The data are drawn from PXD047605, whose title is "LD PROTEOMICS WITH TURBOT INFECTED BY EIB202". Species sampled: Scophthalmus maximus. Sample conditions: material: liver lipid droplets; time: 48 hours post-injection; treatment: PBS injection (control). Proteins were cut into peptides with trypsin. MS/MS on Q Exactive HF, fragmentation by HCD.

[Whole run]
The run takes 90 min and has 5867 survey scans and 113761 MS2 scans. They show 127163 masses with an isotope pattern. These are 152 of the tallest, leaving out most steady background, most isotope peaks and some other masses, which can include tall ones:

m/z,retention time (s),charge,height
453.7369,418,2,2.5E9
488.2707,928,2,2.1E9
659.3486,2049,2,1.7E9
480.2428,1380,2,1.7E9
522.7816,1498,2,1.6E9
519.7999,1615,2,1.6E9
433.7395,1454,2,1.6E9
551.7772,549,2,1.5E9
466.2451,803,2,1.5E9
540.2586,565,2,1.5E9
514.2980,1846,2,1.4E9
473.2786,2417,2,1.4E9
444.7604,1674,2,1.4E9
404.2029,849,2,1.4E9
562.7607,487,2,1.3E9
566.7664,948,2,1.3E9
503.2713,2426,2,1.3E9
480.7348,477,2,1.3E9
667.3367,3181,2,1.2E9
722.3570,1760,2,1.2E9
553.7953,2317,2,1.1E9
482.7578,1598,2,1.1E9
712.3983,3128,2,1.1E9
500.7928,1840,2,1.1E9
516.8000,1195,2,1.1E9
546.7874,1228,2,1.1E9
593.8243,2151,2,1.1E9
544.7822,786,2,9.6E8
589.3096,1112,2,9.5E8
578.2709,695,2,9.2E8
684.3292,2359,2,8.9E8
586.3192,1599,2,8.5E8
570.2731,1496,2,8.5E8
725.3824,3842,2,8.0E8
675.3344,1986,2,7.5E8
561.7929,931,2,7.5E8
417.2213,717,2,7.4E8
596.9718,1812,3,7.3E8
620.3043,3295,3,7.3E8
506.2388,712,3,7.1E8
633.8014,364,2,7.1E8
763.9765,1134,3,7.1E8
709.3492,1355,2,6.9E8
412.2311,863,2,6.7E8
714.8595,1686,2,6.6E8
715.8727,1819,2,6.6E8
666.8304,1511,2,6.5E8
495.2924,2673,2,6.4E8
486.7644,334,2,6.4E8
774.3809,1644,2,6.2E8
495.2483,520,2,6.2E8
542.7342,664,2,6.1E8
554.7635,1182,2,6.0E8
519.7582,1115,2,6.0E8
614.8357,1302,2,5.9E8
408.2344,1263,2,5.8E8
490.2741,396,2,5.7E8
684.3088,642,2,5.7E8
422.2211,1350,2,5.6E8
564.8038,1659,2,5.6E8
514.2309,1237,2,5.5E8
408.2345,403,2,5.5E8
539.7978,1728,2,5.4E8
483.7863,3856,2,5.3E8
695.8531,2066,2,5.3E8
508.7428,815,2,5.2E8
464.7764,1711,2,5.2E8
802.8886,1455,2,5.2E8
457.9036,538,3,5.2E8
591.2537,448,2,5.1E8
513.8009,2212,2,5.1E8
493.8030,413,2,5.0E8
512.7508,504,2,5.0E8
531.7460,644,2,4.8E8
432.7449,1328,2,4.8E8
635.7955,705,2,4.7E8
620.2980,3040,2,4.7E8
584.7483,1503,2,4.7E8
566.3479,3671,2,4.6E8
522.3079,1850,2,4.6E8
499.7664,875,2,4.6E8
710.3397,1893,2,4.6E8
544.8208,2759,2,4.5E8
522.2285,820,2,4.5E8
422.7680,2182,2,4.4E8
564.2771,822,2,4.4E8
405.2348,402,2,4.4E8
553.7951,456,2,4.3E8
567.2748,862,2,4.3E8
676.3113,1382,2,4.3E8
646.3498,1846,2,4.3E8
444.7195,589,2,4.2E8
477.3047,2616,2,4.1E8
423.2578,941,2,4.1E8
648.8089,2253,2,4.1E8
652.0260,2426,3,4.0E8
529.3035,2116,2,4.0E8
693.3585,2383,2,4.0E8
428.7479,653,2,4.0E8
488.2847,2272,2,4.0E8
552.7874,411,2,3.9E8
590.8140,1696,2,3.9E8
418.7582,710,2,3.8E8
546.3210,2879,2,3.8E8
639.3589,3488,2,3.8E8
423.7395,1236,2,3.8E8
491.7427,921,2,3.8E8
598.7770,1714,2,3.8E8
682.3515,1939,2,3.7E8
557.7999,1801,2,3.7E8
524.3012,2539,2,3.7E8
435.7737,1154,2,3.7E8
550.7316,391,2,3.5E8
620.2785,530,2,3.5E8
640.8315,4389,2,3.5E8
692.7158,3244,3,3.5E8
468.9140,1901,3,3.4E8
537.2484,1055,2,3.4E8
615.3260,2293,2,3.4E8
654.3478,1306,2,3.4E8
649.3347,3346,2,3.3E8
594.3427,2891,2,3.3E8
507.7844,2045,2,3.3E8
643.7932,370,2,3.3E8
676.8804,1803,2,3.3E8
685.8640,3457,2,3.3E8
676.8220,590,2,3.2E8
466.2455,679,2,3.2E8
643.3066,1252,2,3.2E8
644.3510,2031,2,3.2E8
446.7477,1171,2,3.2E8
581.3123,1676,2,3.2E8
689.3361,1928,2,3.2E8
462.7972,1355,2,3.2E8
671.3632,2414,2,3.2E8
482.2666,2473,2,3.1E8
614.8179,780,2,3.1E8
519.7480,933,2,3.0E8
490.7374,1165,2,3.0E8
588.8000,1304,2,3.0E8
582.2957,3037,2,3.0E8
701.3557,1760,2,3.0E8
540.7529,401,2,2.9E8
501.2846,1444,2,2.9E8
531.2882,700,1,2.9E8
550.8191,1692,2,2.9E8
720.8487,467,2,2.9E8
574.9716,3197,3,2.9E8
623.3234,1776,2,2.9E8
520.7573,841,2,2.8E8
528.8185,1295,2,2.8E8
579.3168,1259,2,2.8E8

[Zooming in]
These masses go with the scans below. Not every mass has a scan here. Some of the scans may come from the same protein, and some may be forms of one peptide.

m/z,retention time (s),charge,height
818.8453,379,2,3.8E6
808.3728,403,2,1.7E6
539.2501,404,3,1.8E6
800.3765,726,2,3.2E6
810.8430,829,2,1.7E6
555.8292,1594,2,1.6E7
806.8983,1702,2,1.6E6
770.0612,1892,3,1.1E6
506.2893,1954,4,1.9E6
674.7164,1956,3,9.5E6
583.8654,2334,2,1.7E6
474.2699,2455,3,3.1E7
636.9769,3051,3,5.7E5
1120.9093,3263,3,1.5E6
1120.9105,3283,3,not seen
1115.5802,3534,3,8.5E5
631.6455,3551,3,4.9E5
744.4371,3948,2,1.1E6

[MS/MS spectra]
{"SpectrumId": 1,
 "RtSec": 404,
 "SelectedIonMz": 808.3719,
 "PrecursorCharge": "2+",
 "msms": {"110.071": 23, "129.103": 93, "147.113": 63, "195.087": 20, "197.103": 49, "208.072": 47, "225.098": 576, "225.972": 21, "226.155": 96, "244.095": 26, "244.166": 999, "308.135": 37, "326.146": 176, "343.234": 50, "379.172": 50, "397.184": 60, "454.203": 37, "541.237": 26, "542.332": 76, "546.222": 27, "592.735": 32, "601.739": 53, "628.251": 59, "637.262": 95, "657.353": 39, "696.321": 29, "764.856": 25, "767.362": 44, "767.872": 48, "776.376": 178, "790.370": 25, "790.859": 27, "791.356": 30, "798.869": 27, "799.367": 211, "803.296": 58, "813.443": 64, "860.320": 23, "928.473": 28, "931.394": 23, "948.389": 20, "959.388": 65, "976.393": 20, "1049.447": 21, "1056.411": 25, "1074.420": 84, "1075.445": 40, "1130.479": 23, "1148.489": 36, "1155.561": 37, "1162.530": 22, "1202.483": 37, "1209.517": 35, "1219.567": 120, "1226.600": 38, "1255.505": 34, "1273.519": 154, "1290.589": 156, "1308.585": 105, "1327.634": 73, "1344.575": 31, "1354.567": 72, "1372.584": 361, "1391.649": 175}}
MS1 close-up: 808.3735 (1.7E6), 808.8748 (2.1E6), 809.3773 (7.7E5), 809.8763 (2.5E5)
Identified fragments:
147.113,y1
244.166,y2
343.234,y3
542.332,y5
657.353,y6
813.443,y8
928.473,y9
1162.530,y11
1219.567,y12
1290.589,y13
1391.649,y14
696.321,y14^2
764.856,y15^2
225.098,b2
326.146,b3
397.184,b4
454.203,b5
541.237,b6
803.296,b8
860.320,b9
959.388,b10
1074.420,b11
1202.483,b12
601.739,b12^2
1273.519,b13
637.262,b13^2
1372.584,b14
129.103,y1-H2O
226.155,y2-H2O
1155.561,y12-CH4SO
1226.600,y13-CH4SO
308.135,b3-H2O
379.172,b4-H2O
1056.411,b11-H2O
592.735,b12-H2O^2
1209.517,b13-CH4SO
1255.505,b13-H2O
628.251,b13-H2O^2
1308.585,b14-CH4SO
1354.567,b14-H2O
197.103,a2
931.394,a10
776.376,prec-CH4SO^2
799.367,prec-H2O^2
244.095,internal-DQ
110.071,immonium H
Possible sequences:
* SHTAGSM[Oxidation]DGVDQAVPK, 99%
From: Protein NDRG1-like (SMAX5B_015639, A0A2U9CYR0)

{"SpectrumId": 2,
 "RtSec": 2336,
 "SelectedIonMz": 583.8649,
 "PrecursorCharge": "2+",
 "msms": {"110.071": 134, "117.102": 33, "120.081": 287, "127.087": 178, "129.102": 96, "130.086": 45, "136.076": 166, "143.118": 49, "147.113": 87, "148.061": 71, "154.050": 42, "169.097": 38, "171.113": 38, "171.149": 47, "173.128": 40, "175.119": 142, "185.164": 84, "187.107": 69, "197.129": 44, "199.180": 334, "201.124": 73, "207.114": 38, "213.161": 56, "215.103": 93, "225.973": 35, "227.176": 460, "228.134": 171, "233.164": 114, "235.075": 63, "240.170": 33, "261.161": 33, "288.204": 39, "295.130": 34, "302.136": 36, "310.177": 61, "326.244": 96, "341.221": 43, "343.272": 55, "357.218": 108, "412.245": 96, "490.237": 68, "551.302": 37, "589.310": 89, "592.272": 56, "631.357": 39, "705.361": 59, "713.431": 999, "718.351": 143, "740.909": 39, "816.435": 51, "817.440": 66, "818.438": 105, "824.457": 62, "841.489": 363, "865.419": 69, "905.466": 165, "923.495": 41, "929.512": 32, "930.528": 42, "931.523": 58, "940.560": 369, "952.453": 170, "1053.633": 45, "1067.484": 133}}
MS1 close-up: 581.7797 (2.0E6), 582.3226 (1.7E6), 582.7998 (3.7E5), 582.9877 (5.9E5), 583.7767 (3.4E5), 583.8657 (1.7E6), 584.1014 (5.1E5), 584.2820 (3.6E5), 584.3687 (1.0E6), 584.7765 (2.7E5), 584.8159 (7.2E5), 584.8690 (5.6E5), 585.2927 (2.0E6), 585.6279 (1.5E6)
Identified fragments:
175.119,y1
288.204,y2
713.431,y6
357.218,y6^2
841.489,y7
940.560,y8
1053.633,y9
227.176,b2
326.244,b3
824.457,y7-NH3
412.245,y7-H2O^2
199.180,a2
173.128,internal-TV-CO
185.164,internal-LV-CO
201.124,internal-TV
213.161,internal-LV
228.134,internal-VQ
341.221,internal-LVQ
Possible sequences:
* ILVQPQTVLR, 99%
From: Large ribosomal subunit protein bL21m (SMAX5B_021280, A0A2U9BNI8)

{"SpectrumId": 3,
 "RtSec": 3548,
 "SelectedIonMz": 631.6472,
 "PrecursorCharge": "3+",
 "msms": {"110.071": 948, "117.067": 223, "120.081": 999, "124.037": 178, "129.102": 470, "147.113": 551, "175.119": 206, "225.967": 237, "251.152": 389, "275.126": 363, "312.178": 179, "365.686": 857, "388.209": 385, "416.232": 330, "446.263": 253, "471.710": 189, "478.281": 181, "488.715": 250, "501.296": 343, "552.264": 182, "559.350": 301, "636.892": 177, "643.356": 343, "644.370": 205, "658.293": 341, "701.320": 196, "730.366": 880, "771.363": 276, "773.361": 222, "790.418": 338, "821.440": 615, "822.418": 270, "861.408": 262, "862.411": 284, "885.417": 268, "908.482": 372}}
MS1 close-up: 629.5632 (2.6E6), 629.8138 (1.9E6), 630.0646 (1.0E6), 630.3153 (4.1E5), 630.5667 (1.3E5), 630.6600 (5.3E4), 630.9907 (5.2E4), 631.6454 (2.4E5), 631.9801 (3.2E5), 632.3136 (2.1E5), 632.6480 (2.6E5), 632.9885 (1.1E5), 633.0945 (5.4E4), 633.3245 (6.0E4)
Identified fragments:
416.232,y3
643.356,y5
790.418,y6
275.126,b2
388.209,b3
501.296,b4
251.152,b4^2
730.366,b6
365.686,b6^2
861.408,b7
552.264,b9^2
478.281,internal-HILN
110.071,immonium H
120.081,immonium F
862.411,b7 M+1
Possible sequences:
* HHILNDMNQFNLHLF, 99%
From: Protein NDRG1-like (SMAX5B_015639, A0A2U9CYR0)

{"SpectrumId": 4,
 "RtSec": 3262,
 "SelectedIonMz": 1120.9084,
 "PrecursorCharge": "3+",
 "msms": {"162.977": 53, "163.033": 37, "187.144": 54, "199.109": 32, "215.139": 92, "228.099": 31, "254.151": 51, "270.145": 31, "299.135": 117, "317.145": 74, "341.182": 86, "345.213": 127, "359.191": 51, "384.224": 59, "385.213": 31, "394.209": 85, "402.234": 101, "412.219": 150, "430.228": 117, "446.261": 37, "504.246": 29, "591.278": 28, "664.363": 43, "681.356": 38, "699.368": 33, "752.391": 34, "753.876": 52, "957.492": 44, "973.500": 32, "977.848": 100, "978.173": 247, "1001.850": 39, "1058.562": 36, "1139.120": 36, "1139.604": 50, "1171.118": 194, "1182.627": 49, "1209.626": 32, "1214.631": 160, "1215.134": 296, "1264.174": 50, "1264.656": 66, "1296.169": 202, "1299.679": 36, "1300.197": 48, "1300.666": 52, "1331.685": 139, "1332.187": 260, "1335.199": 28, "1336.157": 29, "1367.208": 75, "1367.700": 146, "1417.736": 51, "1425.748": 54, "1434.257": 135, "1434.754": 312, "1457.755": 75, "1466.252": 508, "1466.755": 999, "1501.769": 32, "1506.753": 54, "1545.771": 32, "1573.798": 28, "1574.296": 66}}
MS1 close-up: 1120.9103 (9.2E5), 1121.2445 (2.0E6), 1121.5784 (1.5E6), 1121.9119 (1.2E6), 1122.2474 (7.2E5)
Identified fragments:
345.213,y3
446.261,y4
664.363,y6
1209.626,y11
1506.753,y14
753.876,y14^2
973.500,y18^2
1058.562,y20^2
1171.118,y22^2
1214.631,y23^2
1296.169,y24^2
1331.685,y25^2
1367.208,y26^2
1417.736,y27^2
1466.252,y28^2
1501.769,y29^2
1573.798,y31^2
215.139,b2
359.191,b4
430.228,b5
699.368,b8
1139.120,y22-CH4SO^2
1182.627,y23-CH4SO^2
1299.679,y25-CH4SO^2
1335.199,y26-CH4SO^2
1434.257,y28-CH4SO^2
1457.755,y28-NH3^2
254.151,b3-H2O
341.182,b4-H2O
412.219,b5-H2O
681.356,b8-H2O
752.391,b9-H2O
187.144,a2
402.234,a5
270.145,internal-APT
317.145,internal-TGSA
504.246,internal-PTAAY
591.278,internal-PTAAYS
1215.134,y23^2 M+1
1332.187,y25^2 M+1
1367.700,y26^2 M+1
1434.754,y28-CH4SO^2 M+1
1466.755,y28^2 M+1
1574.296,y31^2 M+1
Possible sequences:
* LTGSAPTAAYSPQGLRPSVPAESPTM[Oxidation]IFATPTK, 99%
From: Cytochrome c oxidase subunit 7A2 like (COX7A2L, A0A8D2ZTY9)

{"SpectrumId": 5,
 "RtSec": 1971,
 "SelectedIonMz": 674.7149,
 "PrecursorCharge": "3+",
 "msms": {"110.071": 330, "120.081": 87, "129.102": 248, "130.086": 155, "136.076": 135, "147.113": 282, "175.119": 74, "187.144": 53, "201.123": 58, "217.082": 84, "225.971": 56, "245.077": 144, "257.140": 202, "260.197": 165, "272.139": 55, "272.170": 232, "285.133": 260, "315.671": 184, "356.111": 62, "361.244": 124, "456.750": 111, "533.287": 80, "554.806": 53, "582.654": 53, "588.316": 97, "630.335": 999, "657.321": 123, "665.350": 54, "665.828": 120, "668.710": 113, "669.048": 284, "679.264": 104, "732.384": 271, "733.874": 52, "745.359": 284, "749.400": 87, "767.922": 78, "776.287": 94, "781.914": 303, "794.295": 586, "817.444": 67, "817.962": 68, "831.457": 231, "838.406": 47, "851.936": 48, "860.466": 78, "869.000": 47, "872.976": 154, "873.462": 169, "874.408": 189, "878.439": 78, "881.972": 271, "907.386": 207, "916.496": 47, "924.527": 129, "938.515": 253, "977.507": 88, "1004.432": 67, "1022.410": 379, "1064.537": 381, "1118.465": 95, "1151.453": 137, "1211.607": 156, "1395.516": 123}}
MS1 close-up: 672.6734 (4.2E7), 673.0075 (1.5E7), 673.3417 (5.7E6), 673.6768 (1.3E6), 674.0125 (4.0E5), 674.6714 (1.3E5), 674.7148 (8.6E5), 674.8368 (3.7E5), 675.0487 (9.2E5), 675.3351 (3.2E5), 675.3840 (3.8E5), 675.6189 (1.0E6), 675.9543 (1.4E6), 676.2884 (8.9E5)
Identified fragments:
147.113,y1
260.197,y2
361.244,y3
272.139,b2
456.750,b7^2
554.806,b9^2
732.384,b13^2
781.914,b14^2
831.457,b15^2
881.972,b16^2
938.515,b17^2
129.102,y1-H2O
130.086,y1-NH3
924.527,y17-H2O^2
872.976,b16-H2O^2
873.462,b16-NH3^2
668.710,prec-H2O^3
669.048,prec-NH3^3
Possible sequences:
* RDLEIERPVPGSNVVTLK, 90%
From: Protein NDRG1-like (SMAX5B_015639, A0A2U9CYR0)
Likely interfering peptide: ERDYDDIDEEDPFNPR/3 at m/z 675.62, with y1 175.119, y2 272.170, y5 630.335, b5 679.264, y6 745.359, b6 794.295, y7 874.408, b8 1022.410, b9 1151.453, b11 1395.516

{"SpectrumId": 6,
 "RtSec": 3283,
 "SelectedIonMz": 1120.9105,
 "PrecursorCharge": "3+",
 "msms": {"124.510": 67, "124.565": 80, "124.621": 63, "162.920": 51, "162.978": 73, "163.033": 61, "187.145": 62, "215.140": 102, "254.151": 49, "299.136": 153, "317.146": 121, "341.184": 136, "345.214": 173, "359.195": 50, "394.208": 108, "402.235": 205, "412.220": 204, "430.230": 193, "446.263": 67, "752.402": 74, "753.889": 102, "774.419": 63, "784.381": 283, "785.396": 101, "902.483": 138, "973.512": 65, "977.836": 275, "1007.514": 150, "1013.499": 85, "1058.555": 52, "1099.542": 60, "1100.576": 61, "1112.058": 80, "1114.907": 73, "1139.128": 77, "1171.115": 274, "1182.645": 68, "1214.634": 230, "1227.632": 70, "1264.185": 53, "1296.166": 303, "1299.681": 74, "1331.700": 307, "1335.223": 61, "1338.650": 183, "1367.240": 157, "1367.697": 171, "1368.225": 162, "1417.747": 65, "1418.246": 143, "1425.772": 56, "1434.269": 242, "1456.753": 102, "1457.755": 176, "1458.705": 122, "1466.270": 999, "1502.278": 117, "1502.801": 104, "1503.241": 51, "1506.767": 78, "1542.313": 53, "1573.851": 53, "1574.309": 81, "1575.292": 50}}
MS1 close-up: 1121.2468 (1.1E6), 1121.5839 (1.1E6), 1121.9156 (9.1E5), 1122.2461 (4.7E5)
The same precursor as scan 4 and at about the same time. Recurring here: scan 4's y18^2, y20^2, y22^2, y23^2, y24^2, y25^2, y27^2 and y28^2.
Identified fragments:
345.214,y3
446.263,y4
1338.650,y12
1506.767,y14
753.889,y14^2
973.512,y18^2
1058.555,y20^2
1171.115,y22^2
1214.634,y23^2
1296.166,y24^2
1331.700,y25^2
1417.747,y27^2
1466.270,y28^2
215.140,b2
359.195,b4
430.230,b5
1007.514,y9-H2O
1299.681,y25-CH4SO^2
1457.755,y28-NH3^2
254.151,b3-H2O
341.184,b4-H2O
412.220,b5-H2O
752.402,b9-H2O
1099.542,b12-H2O
187.145,a2
402.235,a5
1114.907,prec-H2O^3
317.146,internal-TGSA
1418.246,y27^2 M+1
Possible sequences:
* LTGSAPTAAYSPQGLRPSVPAESPTM[Oxidation]IFATPTK, 90%
From: Cytochrome c oxidase subunit 7A2 like (COX7A2L, A0A8D2ZTY9)

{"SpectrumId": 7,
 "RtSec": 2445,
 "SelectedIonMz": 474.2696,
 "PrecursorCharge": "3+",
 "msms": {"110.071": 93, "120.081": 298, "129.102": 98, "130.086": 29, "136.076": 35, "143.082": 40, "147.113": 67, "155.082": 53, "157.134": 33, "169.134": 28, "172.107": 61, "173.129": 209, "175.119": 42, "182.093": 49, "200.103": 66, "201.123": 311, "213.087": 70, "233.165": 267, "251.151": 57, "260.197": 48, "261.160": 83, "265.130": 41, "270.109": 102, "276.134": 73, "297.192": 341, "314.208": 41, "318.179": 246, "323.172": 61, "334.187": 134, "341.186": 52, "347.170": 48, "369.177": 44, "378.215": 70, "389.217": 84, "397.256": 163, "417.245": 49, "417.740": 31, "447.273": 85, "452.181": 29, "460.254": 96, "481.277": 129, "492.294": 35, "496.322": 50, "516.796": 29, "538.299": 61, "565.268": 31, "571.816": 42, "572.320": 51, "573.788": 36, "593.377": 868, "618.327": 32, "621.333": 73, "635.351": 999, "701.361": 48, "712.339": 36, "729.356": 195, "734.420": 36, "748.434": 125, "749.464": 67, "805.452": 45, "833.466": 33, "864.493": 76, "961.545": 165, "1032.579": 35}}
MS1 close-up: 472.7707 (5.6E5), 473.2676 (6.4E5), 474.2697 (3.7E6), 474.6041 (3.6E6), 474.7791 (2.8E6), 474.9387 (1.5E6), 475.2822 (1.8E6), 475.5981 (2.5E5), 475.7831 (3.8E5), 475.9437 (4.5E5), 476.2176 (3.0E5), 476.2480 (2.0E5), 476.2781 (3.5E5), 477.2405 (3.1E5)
Identified fragments:
147.113,y1
260.197,y2
397.256,y3
496.322,y4
593.377,y5
297.192,y5^2
749.464,y7
864.493,y8
961.545,y9
481.277,y9^2
1032.579,y10
516.796,y10^2
261.160,b2
389.217,b3
460.254,b4
729.356,b7
129.102,y1-H2O
130.086,y1-NH3
571.816,y11-H2O^2
712.339,b7-NH3
233.165,a2
701.361,a7
172.107,internal-QA-CO
200.103,internal-QA
213.087,internal-PD
251.151,internal-HL
270.109,internal-PDG
276.134,internal-FQ
334.187,internal-PVH
347.170,internal-FQA
369.177,internal-PDGV
447.273,internal-PVHL
110.071,immonium H
120.081,immonium F
572.320,y11-H2O^2 M+1
Possible sequences:
* LFQAPDGVPVHLK, 99%
From: Cytochrome c oxidase subunit 7A2 like (COX7A2L, A0A8D2ZTY9)

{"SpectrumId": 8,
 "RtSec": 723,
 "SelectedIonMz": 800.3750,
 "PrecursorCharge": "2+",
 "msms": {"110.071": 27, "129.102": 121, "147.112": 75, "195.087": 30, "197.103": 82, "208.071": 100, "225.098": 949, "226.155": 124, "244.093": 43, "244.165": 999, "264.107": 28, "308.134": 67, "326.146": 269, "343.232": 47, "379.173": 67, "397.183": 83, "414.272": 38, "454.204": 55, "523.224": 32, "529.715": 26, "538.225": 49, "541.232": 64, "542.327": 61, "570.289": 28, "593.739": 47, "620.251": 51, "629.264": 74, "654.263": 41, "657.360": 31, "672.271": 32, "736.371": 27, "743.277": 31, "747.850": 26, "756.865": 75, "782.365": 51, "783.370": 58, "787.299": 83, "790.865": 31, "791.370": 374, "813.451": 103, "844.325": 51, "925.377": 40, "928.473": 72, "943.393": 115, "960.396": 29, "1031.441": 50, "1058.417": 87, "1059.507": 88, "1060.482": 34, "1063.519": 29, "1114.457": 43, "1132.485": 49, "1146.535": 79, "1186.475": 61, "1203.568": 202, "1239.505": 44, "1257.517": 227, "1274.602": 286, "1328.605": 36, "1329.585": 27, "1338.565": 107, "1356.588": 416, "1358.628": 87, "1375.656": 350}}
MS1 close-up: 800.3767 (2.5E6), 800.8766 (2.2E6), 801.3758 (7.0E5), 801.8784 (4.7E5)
Against scan 1, this peptide measures about 15.99 Da lighter. Recurring here: scan 1's b6, y1, y2, y3, y5, y6, y8 and y9. Shifted by that mass: that scan's b8 to 787.299, b9 to 844.325, b10 to 943.393, b11 to 1058.417, b12 to 1186.475.
Identified fragments:
147.112,y1
244.165,y2
343.232,y3
414.272,y4
542.327,y5
657.360,y6
813.451,y8
928.473,y9
1059.507,y10
1146.535,y11
1203.568,y12
1274.602,y13
1375.656,y14
756.865,y15^2
225.098,b2
326.146,b3
397.183,b4
454.204,b5
541.232,b6
672.271,b7
787.299,b8
844.325,b9
943.393,b10
1058.417,b11
529.715,b11^2
1186.475,b12
593.739,b12^2
1257.517,b13
629.264,b13^2
1356.588,b14
129.102,y1-H2O
226.155,y2-H2O
1358.628,y14-NH3
747.850,y15-H2O^2
308.134,b3-H2O
379.173,b4-H2O
523.224,b6-H2O
654.263,b7-H2O
925.377,b10-H2O
1239.505,b13-H2O
620.251,b13-H2O^2
1338.565,b14-H2O
197.103,a2
791.370,prec-H2O^2
244.093,internal-DQ
110.071,immonium H
Possible sequences:
* SHTAGSMDGVDQAVPK, 99%
From: Protein NDRG1-like (SMAX5B_015639, A0A2U9CYR0)

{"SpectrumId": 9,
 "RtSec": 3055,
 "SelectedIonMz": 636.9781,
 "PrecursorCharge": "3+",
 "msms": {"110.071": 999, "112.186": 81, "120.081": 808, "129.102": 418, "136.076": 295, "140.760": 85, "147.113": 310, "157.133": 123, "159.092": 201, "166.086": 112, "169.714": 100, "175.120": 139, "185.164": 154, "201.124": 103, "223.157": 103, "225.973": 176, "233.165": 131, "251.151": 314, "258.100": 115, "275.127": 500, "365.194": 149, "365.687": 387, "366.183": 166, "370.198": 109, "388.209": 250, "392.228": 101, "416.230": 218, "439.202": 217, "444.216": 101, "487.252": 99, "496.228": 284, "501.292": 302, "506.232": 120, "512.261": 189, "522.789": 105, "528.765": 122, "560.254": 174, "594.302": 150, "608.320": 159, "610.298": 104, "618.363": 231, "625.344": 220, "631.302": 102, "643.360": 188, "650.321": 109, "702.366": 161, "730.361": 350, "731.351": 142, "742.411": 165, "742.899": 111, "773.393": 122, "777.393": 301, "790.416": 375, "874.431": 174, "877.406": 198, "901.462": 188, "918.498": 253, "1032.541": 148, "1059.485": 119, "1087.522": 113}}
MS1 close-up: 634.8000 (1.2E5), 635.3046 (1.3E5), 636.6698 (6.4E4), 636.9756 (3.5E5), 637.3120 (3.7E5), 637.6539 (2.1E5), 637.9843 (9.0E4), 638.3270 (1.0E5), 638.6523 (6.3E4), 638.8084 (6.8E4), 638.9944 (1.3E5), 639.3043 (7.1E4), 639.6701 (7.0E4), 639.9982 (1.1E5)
Against scan 3, this peptide measures about 15.99 Da heavier. Recurring here: that scan's b3, b4, b4^2, b6, b6^2, y3, y5 and y6. Moved by the same mass, divided by the ion's charge: that scan's b7 to 877.406, b9^2 to 560.254.
Identified fragments:
166.086,y1
416.230,y3
643.360,y5
790.416,y6
918.498,y7
1032.541,y8
275.127,b2
388.209,b3
501.292,b4
251.151,b4^2
730.361,b6
365.687,b6^2
877.406,b7
439.202,b7^2
496.228,b8^2
560.254,b9^2
773.393,y6-NH3
901.462,y7-NH3
370.198,b3-H2O
702.366,a6
631.302,prec-NH3^3
365.194,internal-NLH
512.261,internal-FNLH
110.071,immonium H
120.081,immonium F
Possible sequences:
* HHILNDM[Oxidation]NQFNLHLF, 99%
From: Protein NDRG1-like (SMAX5B_015639, A0A2U9CYR0)

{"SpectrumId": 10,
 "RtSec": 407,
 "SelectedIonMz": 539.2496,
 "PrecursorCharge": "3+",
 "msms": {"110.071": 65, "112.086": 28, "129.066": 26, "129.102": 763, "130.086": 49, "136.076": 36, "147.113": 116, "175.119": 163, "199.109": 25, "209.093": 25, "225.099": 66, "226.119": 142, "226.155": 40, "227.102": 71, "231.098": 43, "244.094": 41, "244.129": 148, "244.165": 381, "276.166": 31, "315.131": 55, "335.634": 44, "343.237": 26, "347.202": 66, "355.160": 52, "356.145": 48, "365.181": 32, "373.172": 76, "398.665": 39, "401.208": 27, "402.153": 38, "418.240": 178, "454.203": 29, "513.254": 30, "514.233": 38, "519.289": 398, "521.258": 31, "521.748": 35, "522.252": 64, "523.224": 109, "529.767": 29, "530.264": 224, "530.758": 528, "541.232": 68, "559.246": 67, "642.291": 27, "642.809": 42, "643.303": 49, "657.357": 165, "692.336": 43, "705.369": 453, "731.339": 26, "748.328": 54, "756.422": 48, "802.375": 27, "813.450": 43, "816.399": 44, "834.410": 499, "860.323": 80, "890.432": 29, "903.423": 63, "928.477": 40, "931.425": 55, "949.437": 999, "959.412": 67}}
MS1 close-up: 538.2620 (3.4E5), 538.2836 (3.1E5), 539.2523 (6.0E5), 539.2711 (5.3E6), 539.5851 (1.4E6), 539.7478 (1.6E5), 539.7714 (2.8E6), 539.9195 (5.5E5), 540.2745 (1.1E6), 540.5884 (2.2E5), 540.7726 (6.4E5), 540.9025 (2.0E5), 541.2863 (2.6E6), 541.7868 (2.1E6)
Same neutral mass as scan 1, in a different charge state and at about the same time. Shared peaks include scan 1's b6, b9, y1, y2, y3, y6, y8 and y9.
Identified fragments:
147.113,y1
244.165,y2
343.237,y3
657.357,y6
756.422,y7
813.450,y8
928.477,y9
225.099,b2
454.203,b5
541.232,b6
402.153,b8^2
860.323,b9
129.102,y1-H2O
130.086,y1-NH3
226.155,y2-H2O
523.224,b6-H2O
335.634,b7-H2O^2
110.071,immonium H
Possible sequences:
* SHTAGSM[Oxidation]DGVDQAVPK, 99%
From: Protein NDRG1-like (SMAX5B_015639, A0A2U9CYR0)
Likely interfering peptide: KDEWTAATR/2 at m/z 539.27, with y1 175.119, b2 244.129, y2 276.166, y3 347.202, b3 373.172, y4 418.240, y5 519.289, y6 705.369, b6 731.339, b7 802.375, y7 834.410, b8 903.423, y8 949.437

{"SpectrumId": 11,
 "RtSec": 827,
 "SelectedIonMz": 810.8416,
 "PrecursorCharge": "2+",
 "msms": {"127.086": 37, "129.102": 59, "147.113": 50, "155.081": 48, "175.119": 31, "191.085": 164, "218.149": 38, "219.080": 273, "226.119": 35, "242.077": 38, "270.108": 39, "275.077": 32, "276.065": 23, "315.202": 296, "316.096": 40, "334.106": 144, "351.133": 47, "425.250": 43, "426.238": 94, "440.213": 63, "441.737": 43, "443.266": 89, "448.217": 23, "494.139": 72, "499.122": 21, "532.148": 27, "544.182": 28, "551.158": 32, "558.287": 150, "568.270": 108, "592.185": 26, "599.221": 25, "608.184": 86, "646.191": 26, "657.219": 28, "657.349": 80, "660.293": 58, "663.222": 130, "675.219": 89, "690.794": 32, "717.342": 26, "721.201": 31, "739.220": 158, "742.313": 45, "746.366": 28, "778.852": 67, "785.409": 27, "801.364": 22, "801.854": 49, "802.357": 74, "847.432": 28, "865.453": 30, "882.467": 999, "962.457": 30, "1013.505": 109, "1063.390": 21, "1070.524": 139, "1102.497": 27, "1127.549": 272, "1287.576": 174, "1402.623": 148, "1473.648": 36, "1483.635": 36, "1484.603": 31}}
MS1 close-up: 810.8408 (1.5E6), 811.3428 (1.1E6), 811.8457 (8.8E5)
Identified fragments:
147.113,y1
218.149,y2
315.202,y3
558.287,y5
657.349,y6
785.409,y7
882.467,y8
441.737,y8^2
1013.505,y9
1070.524,y10
1127.549,y11
1287.576,y12
1473.648,y14
219.080,b2
334.106,b3
494.139,b4
551.158,b5
608.184,b6
739.220,b7
1063.390,b10
129.102,y1-H2O
425.250,y4-H2O
426.238,y4-NH3
155.081,b2-CH4SO
270.108,b3-CH4SO
316.096,b3-H2O
544.182,b6-CH4SO
675.219,b7-CH4SO
191.085,a2
226.119,internal-PQ
276.065,internal-DC[Carbamidomethyl]
440.213,internal-PQVD
568.270,internal-PQVDQ
Possible sequences:
* M[Oxidation]ADC[Carbamidomethyl]GGMPQVDQPAK, 99%
From: Protein NDRG1-like (SMAX5B_015639, A0A2U9CYR0)

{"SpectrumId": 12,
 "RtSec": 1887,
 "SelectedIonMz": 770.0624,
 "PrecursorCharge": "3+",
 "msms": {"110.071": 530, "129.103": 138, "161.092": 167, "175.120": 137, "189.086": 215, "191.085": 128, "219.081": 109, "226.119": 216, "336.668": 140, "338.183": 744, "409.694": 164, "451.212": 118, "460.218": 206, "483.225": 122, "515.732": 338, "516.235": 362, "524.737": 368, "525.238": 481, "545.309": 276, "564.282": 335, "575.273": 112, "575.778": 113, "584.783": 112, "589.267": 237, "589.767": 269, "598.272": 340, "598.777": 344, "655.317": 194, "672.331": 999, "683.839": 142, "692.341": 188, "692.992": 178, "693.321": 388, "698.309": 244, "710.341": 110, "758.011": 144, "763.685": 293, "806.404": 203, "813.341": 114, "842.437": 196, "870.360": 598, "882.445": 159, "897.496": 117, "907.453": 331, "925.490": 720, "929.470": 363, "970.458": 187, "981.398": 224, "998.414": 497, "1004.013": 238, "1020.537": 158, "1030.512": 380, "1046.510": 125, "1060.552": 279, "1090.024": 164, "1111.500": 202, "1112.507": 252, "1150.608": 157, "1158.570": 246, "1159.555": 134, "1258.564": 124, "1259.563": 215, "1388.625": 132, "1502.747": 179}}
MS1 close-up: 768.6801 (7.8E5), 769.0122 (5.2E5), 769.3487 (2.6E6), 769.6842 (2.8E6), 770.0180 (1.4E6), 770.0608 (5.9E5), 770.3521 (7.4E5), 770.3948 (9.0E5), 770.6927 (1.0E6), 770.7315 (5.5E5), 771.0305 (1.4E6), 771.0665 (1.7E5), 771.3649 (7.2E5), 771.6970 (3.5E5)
Identified fragments:
175.120,y1
575.273,y5
672.331,y6
336.668,y6^2
842.437,y8
929.470,y9
1030.512,y10
1158.570,y11
692.341,y13^2
882.445,y16^2
1004.013,y18^2
1060.552,y19^2
189.086,b2
545.309,b5
925.490,b8
1150.608,b10
655.317,y6-NH3
683.839,y13-NH3^2
161.092,a2
897.496,a8
Possible sequences:
* TSLSRPPWPQQTSAVPAEEAR, 99%
From: Large ribosomal subunit protein bL21m (SMAX5B_021280, A0A2U9BNI8)
Likely interfering peptide: ETHDVSLHEFIQGDTSGDYR/3 at m/z 769.35, with y2 338.183, y6 698.309, y7 813.341, y8 870.360, y9 998.414, y10 1111.500, y11 1258.564

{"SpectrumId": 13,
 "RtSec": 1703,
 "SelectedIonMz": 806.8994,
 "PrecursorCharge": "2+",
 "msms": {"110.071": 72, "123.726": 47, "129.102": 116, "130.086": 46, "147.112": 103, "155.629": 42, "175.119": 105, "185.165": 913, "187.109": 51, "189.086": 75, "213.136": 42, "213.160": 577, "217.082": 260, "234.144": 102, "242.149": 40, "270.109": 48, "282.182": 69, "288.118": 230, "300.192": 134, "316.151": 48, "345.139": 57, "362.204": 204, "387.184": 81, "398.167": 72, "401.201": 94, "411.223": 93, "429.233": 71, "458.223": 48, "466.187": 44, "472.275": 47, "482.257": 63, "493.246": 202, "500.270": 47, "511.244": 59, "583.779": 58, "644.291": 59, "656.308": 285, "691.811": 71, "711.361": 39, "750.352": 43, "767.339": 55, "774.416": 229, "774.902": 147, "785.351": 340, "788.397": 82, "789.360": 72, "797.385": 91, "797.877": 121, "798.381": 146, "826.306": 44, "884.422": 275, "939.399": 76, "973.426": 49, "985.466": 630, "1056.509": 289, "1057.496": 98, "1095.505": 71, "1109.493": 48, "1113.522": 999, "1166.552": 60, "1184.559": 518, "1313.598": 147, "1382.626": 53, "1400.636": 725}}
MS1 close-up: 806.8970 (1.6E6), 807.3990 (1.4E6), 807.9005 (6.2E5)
Identified fragments:
147.112,y1
234.144,y2
362.204,y4
493.246,y5
656.308,y6
785.351,y7
884.422,y8
985.466,y9
1056.509,y10
1113.522,y11
1184.559,y12
1313.598,y13
1400.636,y14
750.352,y15^2
213.160,b2
300.192,b3
429.233,b4
500.270,b5
129.102,y1-H2O
130.086,y1-NH3
767.339,y7-H2O
1095.505,y11-H2O
1166.552,y12-H2O
583.779,y12-H2O^2
1382.626,y14-H2O
691.811,y14-H2O^2
282.182,b3-H2O
411.223,b4-H2O
482.257,b5-H2O
711.361,b8-H2O
185.165,a2
472.275,a5
798.381,prec-NH3^2
187.109,internal-VS
189.086,internal-SE-CO
217.082,internal-SE
270.109,internal-SEA-H2O
288.118,internal-SEA
316.151,internal-VSE
345.139,internal-SEAG
401.201,internal-ATVE
Possible sequences:
* LVSEAGATVEYMGASK, 99%
From: Cytochrome c oxidase subunit 7A2 like (COX7A2L, A0A8D2ZTY9)

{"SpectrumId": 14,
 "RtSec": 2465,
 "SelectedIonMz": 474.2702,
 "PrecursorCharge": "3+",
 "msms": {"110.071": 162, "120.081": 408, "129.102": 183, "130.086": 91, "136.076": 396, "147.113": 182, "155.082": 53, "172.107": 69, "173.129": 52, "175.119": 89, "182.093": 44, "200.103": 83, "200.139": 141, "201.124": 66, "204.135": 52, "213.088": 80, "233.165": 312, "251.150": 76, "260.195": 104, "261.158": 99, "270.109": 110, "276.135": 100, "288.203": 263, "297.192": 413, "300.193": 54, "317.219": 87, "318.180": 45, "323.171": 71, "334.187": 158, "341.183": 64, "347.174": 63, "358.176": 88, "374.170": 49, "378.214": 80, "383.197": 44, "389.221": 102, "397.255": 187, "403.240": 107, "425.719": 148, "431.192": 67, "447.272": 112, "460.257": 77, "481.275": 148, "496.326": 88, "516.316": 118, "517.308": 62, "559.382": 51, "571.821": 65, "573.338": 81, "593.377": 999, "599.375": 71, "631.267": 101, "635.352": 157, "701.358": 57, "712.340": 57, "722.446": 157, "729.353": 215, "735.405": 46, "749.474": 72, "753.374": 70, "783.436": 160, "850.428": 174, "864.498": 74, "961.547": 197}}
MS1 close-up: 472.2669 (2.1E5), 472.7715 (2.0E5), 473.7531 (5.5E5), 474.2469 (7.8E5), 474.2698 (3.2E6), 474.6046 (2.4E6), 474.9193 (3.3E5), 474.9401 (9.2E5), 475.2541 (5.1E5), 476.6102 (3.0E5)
The same precursor as scan 7 and at about the same time. The peaks in common include that scan's y3, y4, y5, y5^2, y7, y8, y9 and y9^2.
Identified fragments:
147.113,y1
260.195,y2
397.255,y3
496.326,y4
593.377,y5
297.192,y5^2
749.474,y7
864.498,y8
961.547,y9
481.275,y9^2
261.158,b2
389.221,b3
460.257,b4
729.353,b7
129.102,y1-H2O
130.086,y1-NH3
571.821,y11-H2O^2
712.340,b7-NH3
233.165,a2
701.358,a7
172.107,internal-QA-CO
200.103,internal-QA
213.088,internal-PD
251.150,internal-HL
270.109,internal-PDG
276.135,internal-FQ
334.187,internal-PVH
347.174,internal-FQA
447.272,internal-PVHL
110.071,immonium H
120.081,immonium F
Possible sequences:
* LFQAPDGVPVHLK, 99%
From: Cytochrome c oxidase subunit 7A2 like (COX7A2L, A0A8D2ZTY9)

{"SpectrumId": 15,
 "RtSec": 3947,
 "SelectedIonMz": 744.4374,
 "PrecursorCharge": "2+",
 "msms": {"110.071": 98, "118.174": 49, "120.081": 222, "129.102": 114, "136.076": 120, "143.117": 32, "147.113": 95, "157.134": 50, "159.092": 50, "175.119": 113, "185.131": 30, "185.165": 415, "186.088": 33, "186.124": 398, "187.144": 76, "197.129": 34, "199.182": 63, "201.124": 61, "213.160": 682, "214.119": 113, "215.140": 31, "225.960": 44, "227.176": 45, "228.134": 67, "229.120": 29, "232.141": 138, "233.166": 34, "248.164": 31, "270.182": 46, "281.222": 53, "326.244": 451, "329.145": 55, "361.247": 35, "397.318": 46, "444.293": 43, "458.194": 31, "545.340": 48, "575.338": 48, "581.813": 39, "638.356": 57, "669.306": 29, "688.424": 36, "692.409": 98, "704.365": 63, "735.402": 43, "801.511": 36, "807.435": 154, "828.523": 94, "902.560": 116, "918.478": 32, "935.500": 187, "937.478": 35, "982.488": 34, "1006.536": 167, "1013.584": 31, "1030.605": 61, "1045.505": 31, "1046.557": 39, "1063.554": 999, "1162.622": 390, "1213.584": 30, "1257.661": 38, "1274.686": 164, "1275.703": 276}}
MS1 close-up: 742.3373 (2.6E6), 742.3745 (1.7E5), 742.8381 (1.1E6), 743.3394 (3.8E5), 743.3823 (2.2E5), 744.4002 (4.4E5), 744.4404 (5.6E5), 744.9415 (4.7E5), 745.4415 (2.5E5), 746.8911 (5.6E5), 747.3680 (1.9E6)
Identified fragments:
175.119,y1
232.141,y2
444.293,y4
545.340,y5
692.409,y6
807.435,y7
935.500,y8
1006.536,y9
1063.554,y10
1162.622,y11
581.813,y11^2
1275.703,y12
638.356,y12^2
213.160,b2
326.244,b3
185.165,a2
187.144,internal-TL-CO
197.129,internal-TL-H2O
199.182,internal-LL-CO
215.140,internal-TL
227.176,internal-LL
228.134,internal-VGA
270.182,internal-LVG
120.081,immonium F
Possible sequences:
* VLLVGAQDFTLVGR, 99%
From: Large ribosomal subunit protein bL21m (SMAX5B_021280, A0A2U9BNI8)

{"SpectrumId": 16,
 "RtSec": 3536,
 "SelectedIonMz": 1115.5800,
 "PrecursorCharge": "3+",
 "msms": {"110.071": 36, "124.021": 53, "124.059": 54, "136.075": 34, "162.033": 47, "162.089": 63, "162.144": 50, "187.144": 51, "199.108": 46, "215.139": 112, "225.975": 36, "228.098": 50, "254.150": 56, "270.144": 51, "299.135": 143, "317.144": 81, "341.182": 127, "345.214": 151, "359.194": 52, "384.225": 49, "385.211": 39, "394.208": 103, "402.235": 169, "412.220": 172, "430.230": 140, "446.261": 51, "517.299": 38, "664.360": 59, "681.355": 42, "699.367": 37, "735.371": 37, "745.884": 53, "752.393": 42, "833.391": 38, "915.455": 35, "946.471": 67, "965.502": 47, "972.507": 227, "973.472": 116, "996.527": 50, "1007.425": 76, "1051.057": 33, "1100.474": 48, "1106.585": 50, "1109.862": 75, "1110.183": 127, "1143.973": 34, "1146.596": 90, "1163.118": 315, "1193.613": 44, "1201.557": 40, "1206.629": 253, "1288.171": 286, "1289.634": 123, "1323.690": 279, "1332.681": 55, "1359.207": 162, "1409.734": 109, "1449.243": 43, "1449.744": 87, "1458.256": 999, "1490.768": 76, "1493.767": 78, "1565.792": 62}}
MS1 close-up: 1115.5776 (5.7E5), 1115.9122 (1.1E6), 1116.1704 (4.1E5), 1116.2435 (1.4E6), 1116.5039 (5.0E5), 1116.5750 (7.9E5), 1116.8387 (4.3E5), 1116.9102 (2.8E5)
Against scan 4, this peptide measures about 15.99 Da lighter. Shared peaks include scan 4's b2, b4, b5, b8, y3, y4 and y6. Moved by the same mass, divided by the ion's charge: that scan's y14 to 1490.768, y14^2 to 745.884, y18^2 to 965.502, y22^2 to 1163.118, y23^2 to 1206.629.
Identified fragments:
345.214,y3
446.261,y4
517.299,y5
664.360,y6
1106.585,y10
1193.613,y11
1490.768,y14
745.884,y14^2
965.502,y18^2
1163.118,y22^2
1206.629,y23^2
1288.171,y24^2
1323.690,y25^2
1359.207,y26^2
1409.734,y27^2
1458.256,y28^2
1493.767,y29^2
1565.792,y31^2
215.139,b2
359.194,b4
430.230,b5
699.367,b8
1449.243,y28-H2O^2
1449.744,y28-NH3^2
254.150,b3-H2O
341.182,b4-H2O
412.220,b5-H2O
681.355,b8-H2O
752.393,b9-H2O
915.455,b10-H2O
1332.681,b27-NH3^2
187.144,a2
402.235,a5
199.108,internal-PT
270.144,internal-APT
317.144,internal-TGSA
136.075,immonium Y
Possible sequences:
* LTGSAPTAAYSPQGLRPSVPAESPTMIFATPTK, 99%
From: Cytochrome c oxidase subunit 7A2 like (COX7A2L, A0A8D2ZTY9)

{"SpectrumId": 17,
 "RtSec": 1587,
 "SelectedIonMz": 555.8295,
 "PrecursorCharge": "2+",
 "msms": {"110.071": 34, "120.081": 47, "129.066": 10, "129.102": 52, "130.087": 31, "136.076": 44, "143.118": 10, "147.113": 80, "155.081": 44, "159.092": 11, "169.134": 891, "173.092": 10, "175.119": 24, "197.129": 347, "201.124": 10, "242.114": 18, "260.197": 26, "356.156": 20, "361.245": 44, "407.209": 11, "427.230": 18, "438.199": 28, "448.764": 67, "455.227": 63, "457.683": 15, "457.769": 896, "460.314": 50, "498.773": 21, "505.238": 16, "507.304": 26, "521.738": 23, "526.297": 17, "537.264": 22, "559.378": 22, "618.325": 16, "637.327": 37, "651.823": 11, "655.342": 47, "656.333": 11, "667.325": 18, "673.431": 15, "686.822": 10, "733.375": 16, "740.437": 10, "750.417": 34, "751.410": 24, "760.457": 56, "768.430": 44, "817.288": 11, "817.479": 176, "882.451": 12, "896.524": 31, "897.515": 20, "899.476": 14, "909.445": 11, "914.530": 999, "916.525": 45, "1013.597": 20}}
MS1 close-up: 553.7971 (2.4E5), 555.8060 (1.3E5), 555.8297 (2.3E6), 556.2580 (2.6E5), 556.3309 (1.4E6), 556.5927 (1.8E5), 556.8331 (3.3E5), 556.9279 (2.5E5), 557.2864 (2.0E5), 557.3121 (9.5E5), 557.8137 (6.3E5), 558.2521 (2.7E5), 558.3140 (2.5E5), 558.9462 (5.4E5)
Compared with scan 5, the neutral mass is about 911.48 Da lighter. Recurring here: scan 5's y1, y2 and y3.
Identified fragments:
147.113,y1
260.197,y2
361.245,y3
460.314,y4
559.378,y5
673.431,y6
760.457,y7
817.479,y8
914.530,y9
457.769,y9^2
1013.597,y10
507.304,y10^2
197.129,b2
750.417,b8
129.102,y1-H2O
130.087,y1-NH3
896.524,y9-H2O
448.764,y9-H2O^2
169.134,a2
155.081,internal-PG
201.124,internal-VT
242.114,internal-PGS
356.156,internal-PGSN
455.227,internal-PGSNV
Possible sequences:
* PVPGSNVVTLK, 99%
From: Protein NDRG1-like (SMAX5B_015639, A0A2U9CYR0)

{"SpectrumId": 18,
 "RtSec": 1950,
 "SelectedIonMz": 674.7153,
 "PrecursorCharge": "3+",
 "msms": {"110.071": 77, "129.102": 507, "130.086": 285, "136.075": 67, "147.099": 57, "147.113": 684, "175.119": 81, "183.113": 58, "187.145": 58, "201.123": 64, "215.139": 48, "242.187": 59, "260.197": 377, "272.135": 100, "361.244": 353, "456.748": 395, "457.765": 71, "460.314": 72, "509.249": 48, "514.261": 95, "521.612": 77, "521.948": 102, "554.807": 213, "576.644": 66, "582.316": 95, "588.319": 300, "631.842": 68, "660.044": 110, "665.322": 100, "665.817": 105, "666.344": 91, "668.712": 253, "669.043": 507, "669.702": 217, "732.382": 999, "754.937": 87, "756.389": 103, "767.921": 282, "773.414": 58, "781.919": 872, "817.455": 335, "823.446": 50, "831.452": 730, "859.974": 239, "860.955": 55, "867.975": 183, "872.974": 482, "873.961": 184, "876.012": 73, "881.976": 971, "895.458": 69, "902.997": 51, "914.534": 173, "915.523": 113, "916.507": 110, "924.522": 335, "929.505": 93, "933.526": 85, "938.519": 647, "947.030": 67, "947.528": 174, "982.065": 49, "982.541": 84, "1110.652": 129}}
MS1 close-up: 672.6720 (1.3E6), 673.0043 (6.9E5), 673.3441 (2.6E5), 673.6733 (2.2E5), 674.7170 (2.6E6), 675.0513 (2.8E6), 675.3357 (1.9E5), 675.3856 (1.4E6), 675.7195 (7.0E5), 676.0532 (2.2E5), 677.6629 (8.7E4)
The same precursor as scan 5 and at about the same time. The peaks in common include scan 5's b13^2, b14^2, b15^2, b16^2, b17^2, y1, y2 and y3.
Identified fragments:
147.113,y1
260.197,y2
361.244,y3
460.314,y4
914.534,y9
457.765,y9^2
1110.652,y11
754.937,y14^2
876.012,y16^2
933.526,y17^2
272.135,b2
514.261,b4
756.389,b6
456.748,b7^2
554.807,b9^2
631.842,b11^2
732.382,b13^2
781.919,b14^2
831.452,b15^2
881.976,b16^2
938.519,b17^2
129.102,y1-H2O
130.086,y1-NH3
242.187,y2-H2O
924.522,y17-H2O^2
895.458,b7-NH3
872.974,b16-H2O^2
929.505,b17-H2O^2
668.712,prec-H2O^3
669.043,prec-NH3^3
183.113,internal-VT-H2O
187.145,internal-TL-CO
201.123,internal-VT
215.139,internal-TL
Possible sequences:
* RDLEIERPVPGSNVVTLK, 99%
From: Protein NDRG1-like (SMAX5B_015639, A0A2U9CYR0)

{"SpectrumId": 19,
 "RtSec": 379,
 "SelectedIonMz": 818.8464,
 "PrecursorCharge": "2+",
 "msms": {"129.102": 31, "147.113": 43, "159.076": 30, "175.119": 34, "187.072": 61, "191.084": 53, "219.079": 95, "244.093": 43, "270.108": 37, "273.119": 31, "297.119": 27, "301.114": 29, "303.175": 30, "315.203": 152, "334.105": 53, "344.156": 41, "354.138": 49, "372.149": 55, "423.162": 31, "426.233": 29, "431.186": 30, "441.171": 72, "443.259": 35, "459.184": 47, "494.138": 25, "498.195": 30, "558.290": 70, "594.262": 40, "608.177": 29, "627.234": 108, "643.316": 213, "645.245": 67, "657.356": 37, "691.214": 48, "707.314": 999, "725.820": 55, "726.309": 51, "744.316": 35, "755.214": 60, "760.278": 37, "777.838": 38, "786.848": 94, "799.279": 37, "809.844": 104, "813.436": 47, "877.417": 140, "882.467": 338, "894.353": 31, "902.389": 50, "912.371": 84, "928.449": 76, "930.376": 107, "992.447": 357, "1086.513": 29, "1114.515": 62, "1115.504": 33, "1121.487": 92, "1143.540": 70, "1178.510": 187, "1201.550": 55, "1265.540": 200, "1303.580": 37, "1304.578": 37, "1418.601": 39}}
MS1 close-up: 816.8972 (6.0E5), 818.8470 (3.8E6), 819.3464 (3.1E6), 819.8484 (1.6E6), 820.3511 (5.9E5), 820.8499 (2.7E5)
Against scan 11, this peptide measures about 16.01 Da heavier. Recurring here: scan 11's b3, b4, b6, y1, y3, y5, y6 and y8. Shifted by that mass: that scan's b7 to 755.214, y10 to 1086.513, y11 to 1143.540, y12 to 1303.580.
Identified fragments:
147.113,y1
315.203,y3
443.259,y4
558.290,y5
657.356,y6
882.467,y8
1086.513,y10
1143.540,y11
1303.580,y12
1418.601,y13
219.079,b2
334.105,b3
494.138,b4
608.177,b6
755.214,b7
129.102,y1-H2O
426.233,y4-NH3
270.108,b3-CH4SO
691.214,b7-CH4SO
191.084,a2
809.844,prec-H2O^2
1304.578,y12 M+1
Possible sequences:
* M[Oxidation]ADC[Carbamidomethyl]GGM[Oxidation]PQVDQPAK, 99%
From: Protein NDRG1-like (SMAX5B_015639, A0A2U9CYR0)

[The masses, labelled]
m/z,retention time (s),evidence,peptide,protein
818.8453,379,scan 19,M[Oxidation]ADC[Carbamidomethyl]GGM[Oxidation]PQVDQPAK,Protein NDRG1-like (A0A2U9CYR0)
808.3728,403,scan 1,SHTAGSM[Oxidation]DGVDQAVPK,Protein NDRG1-like (A0A2U9CYR0)
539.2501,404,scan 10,SHTAGSM[Oxidation]DGVDQAVPK,Protein NDRG1-like (A0A2U9CYR0)
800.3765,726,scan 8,SHTAGSMDGVDQAVPK,Protein NDRG1-like (A0A2U9CYR0)
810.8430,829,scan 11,M[Oxidation]ADC[Carbamidomethyl]GGMPQVDQPAK,Protein NDRG1-like (A0A2U9CYR0)
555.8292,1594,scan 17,PVPGSNVVTLK,Protein NDRG1-like (A0A2U9CYR0)
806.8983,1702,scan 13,LVSEAGATVEYMGASK,COX7A2L
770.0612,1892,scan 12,TSLSRPPWPQQTSAVPAEEAR,Large ribosomal subunit protein bL21m (A0A2U9BNI8)
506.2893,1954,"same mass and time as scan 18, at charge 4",RDLEIERPVPGSNVVTLK,Protein NDRG1-like (A0A2U9CYR0)
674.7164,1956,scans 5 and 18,RDLEIERPVPGSNVVTLK,Protein NDRG1-like (A0A2U9CYR0)
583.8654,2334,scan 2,ILVQPQTVLR,Large ribosomal subunit protein bL21m (A0A2U9BNI8)
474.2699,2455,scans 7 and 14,LFQAPDGVPVHLK,COX7A2L
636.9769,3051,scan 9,HHILNDM[Oxidation]NQFNLHLF,Protein NDRG1-like (A0A2U9CYR0)
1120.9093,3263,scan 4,LTGSAPTAAYSPQGLRPSVPAESPTM[Oxidation]IFATPTK,COX7A2L
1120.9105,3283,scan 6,LTGSAPTAAYSPQGLRPSVPAESPTM[Oxidation]IFATPTK,COX7A2L
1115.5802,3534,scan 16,LTGSAPTAAYSPQGLRPSVPAESPTMIFATPTK,COX7A2L
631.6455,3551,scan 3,HHILNDMNQFNLHLF,Protein NDRG1-like (A0A2U9CYR0)
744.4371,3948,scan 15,VLLVGAQDFTLVGR,Large ribosomal subunit protein bL21m (A0A2U9BNI8)

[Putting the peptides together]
- Scans 1, 3, 5, 8, 9, 10, 11, 17, 18 and 19: 5 peptides of Protein NDRG1-like (SMAX5B_015639, A0A2U9CYR0). These scans cover residues 211-225, 233-250, 284-298 and 368-383 of its 389 residues.
- Scans 2, 12 and 15: 3 peptides of Large ribosomal subunit protein bL21m (SMAX5B_021280, A0A2U9BNI8). These scans cover residues 63-83, 143-156 and 195-204 of its 216 residues.
- Scans 4, 6, 7, 13, 14 and 16: 3 peptides of Cytochrome c oxidase subunit 7A2 like (COX7A2L, A0A8D2ZTY9). These scans cover residues 12-60 and 67-79 of its 160 residues.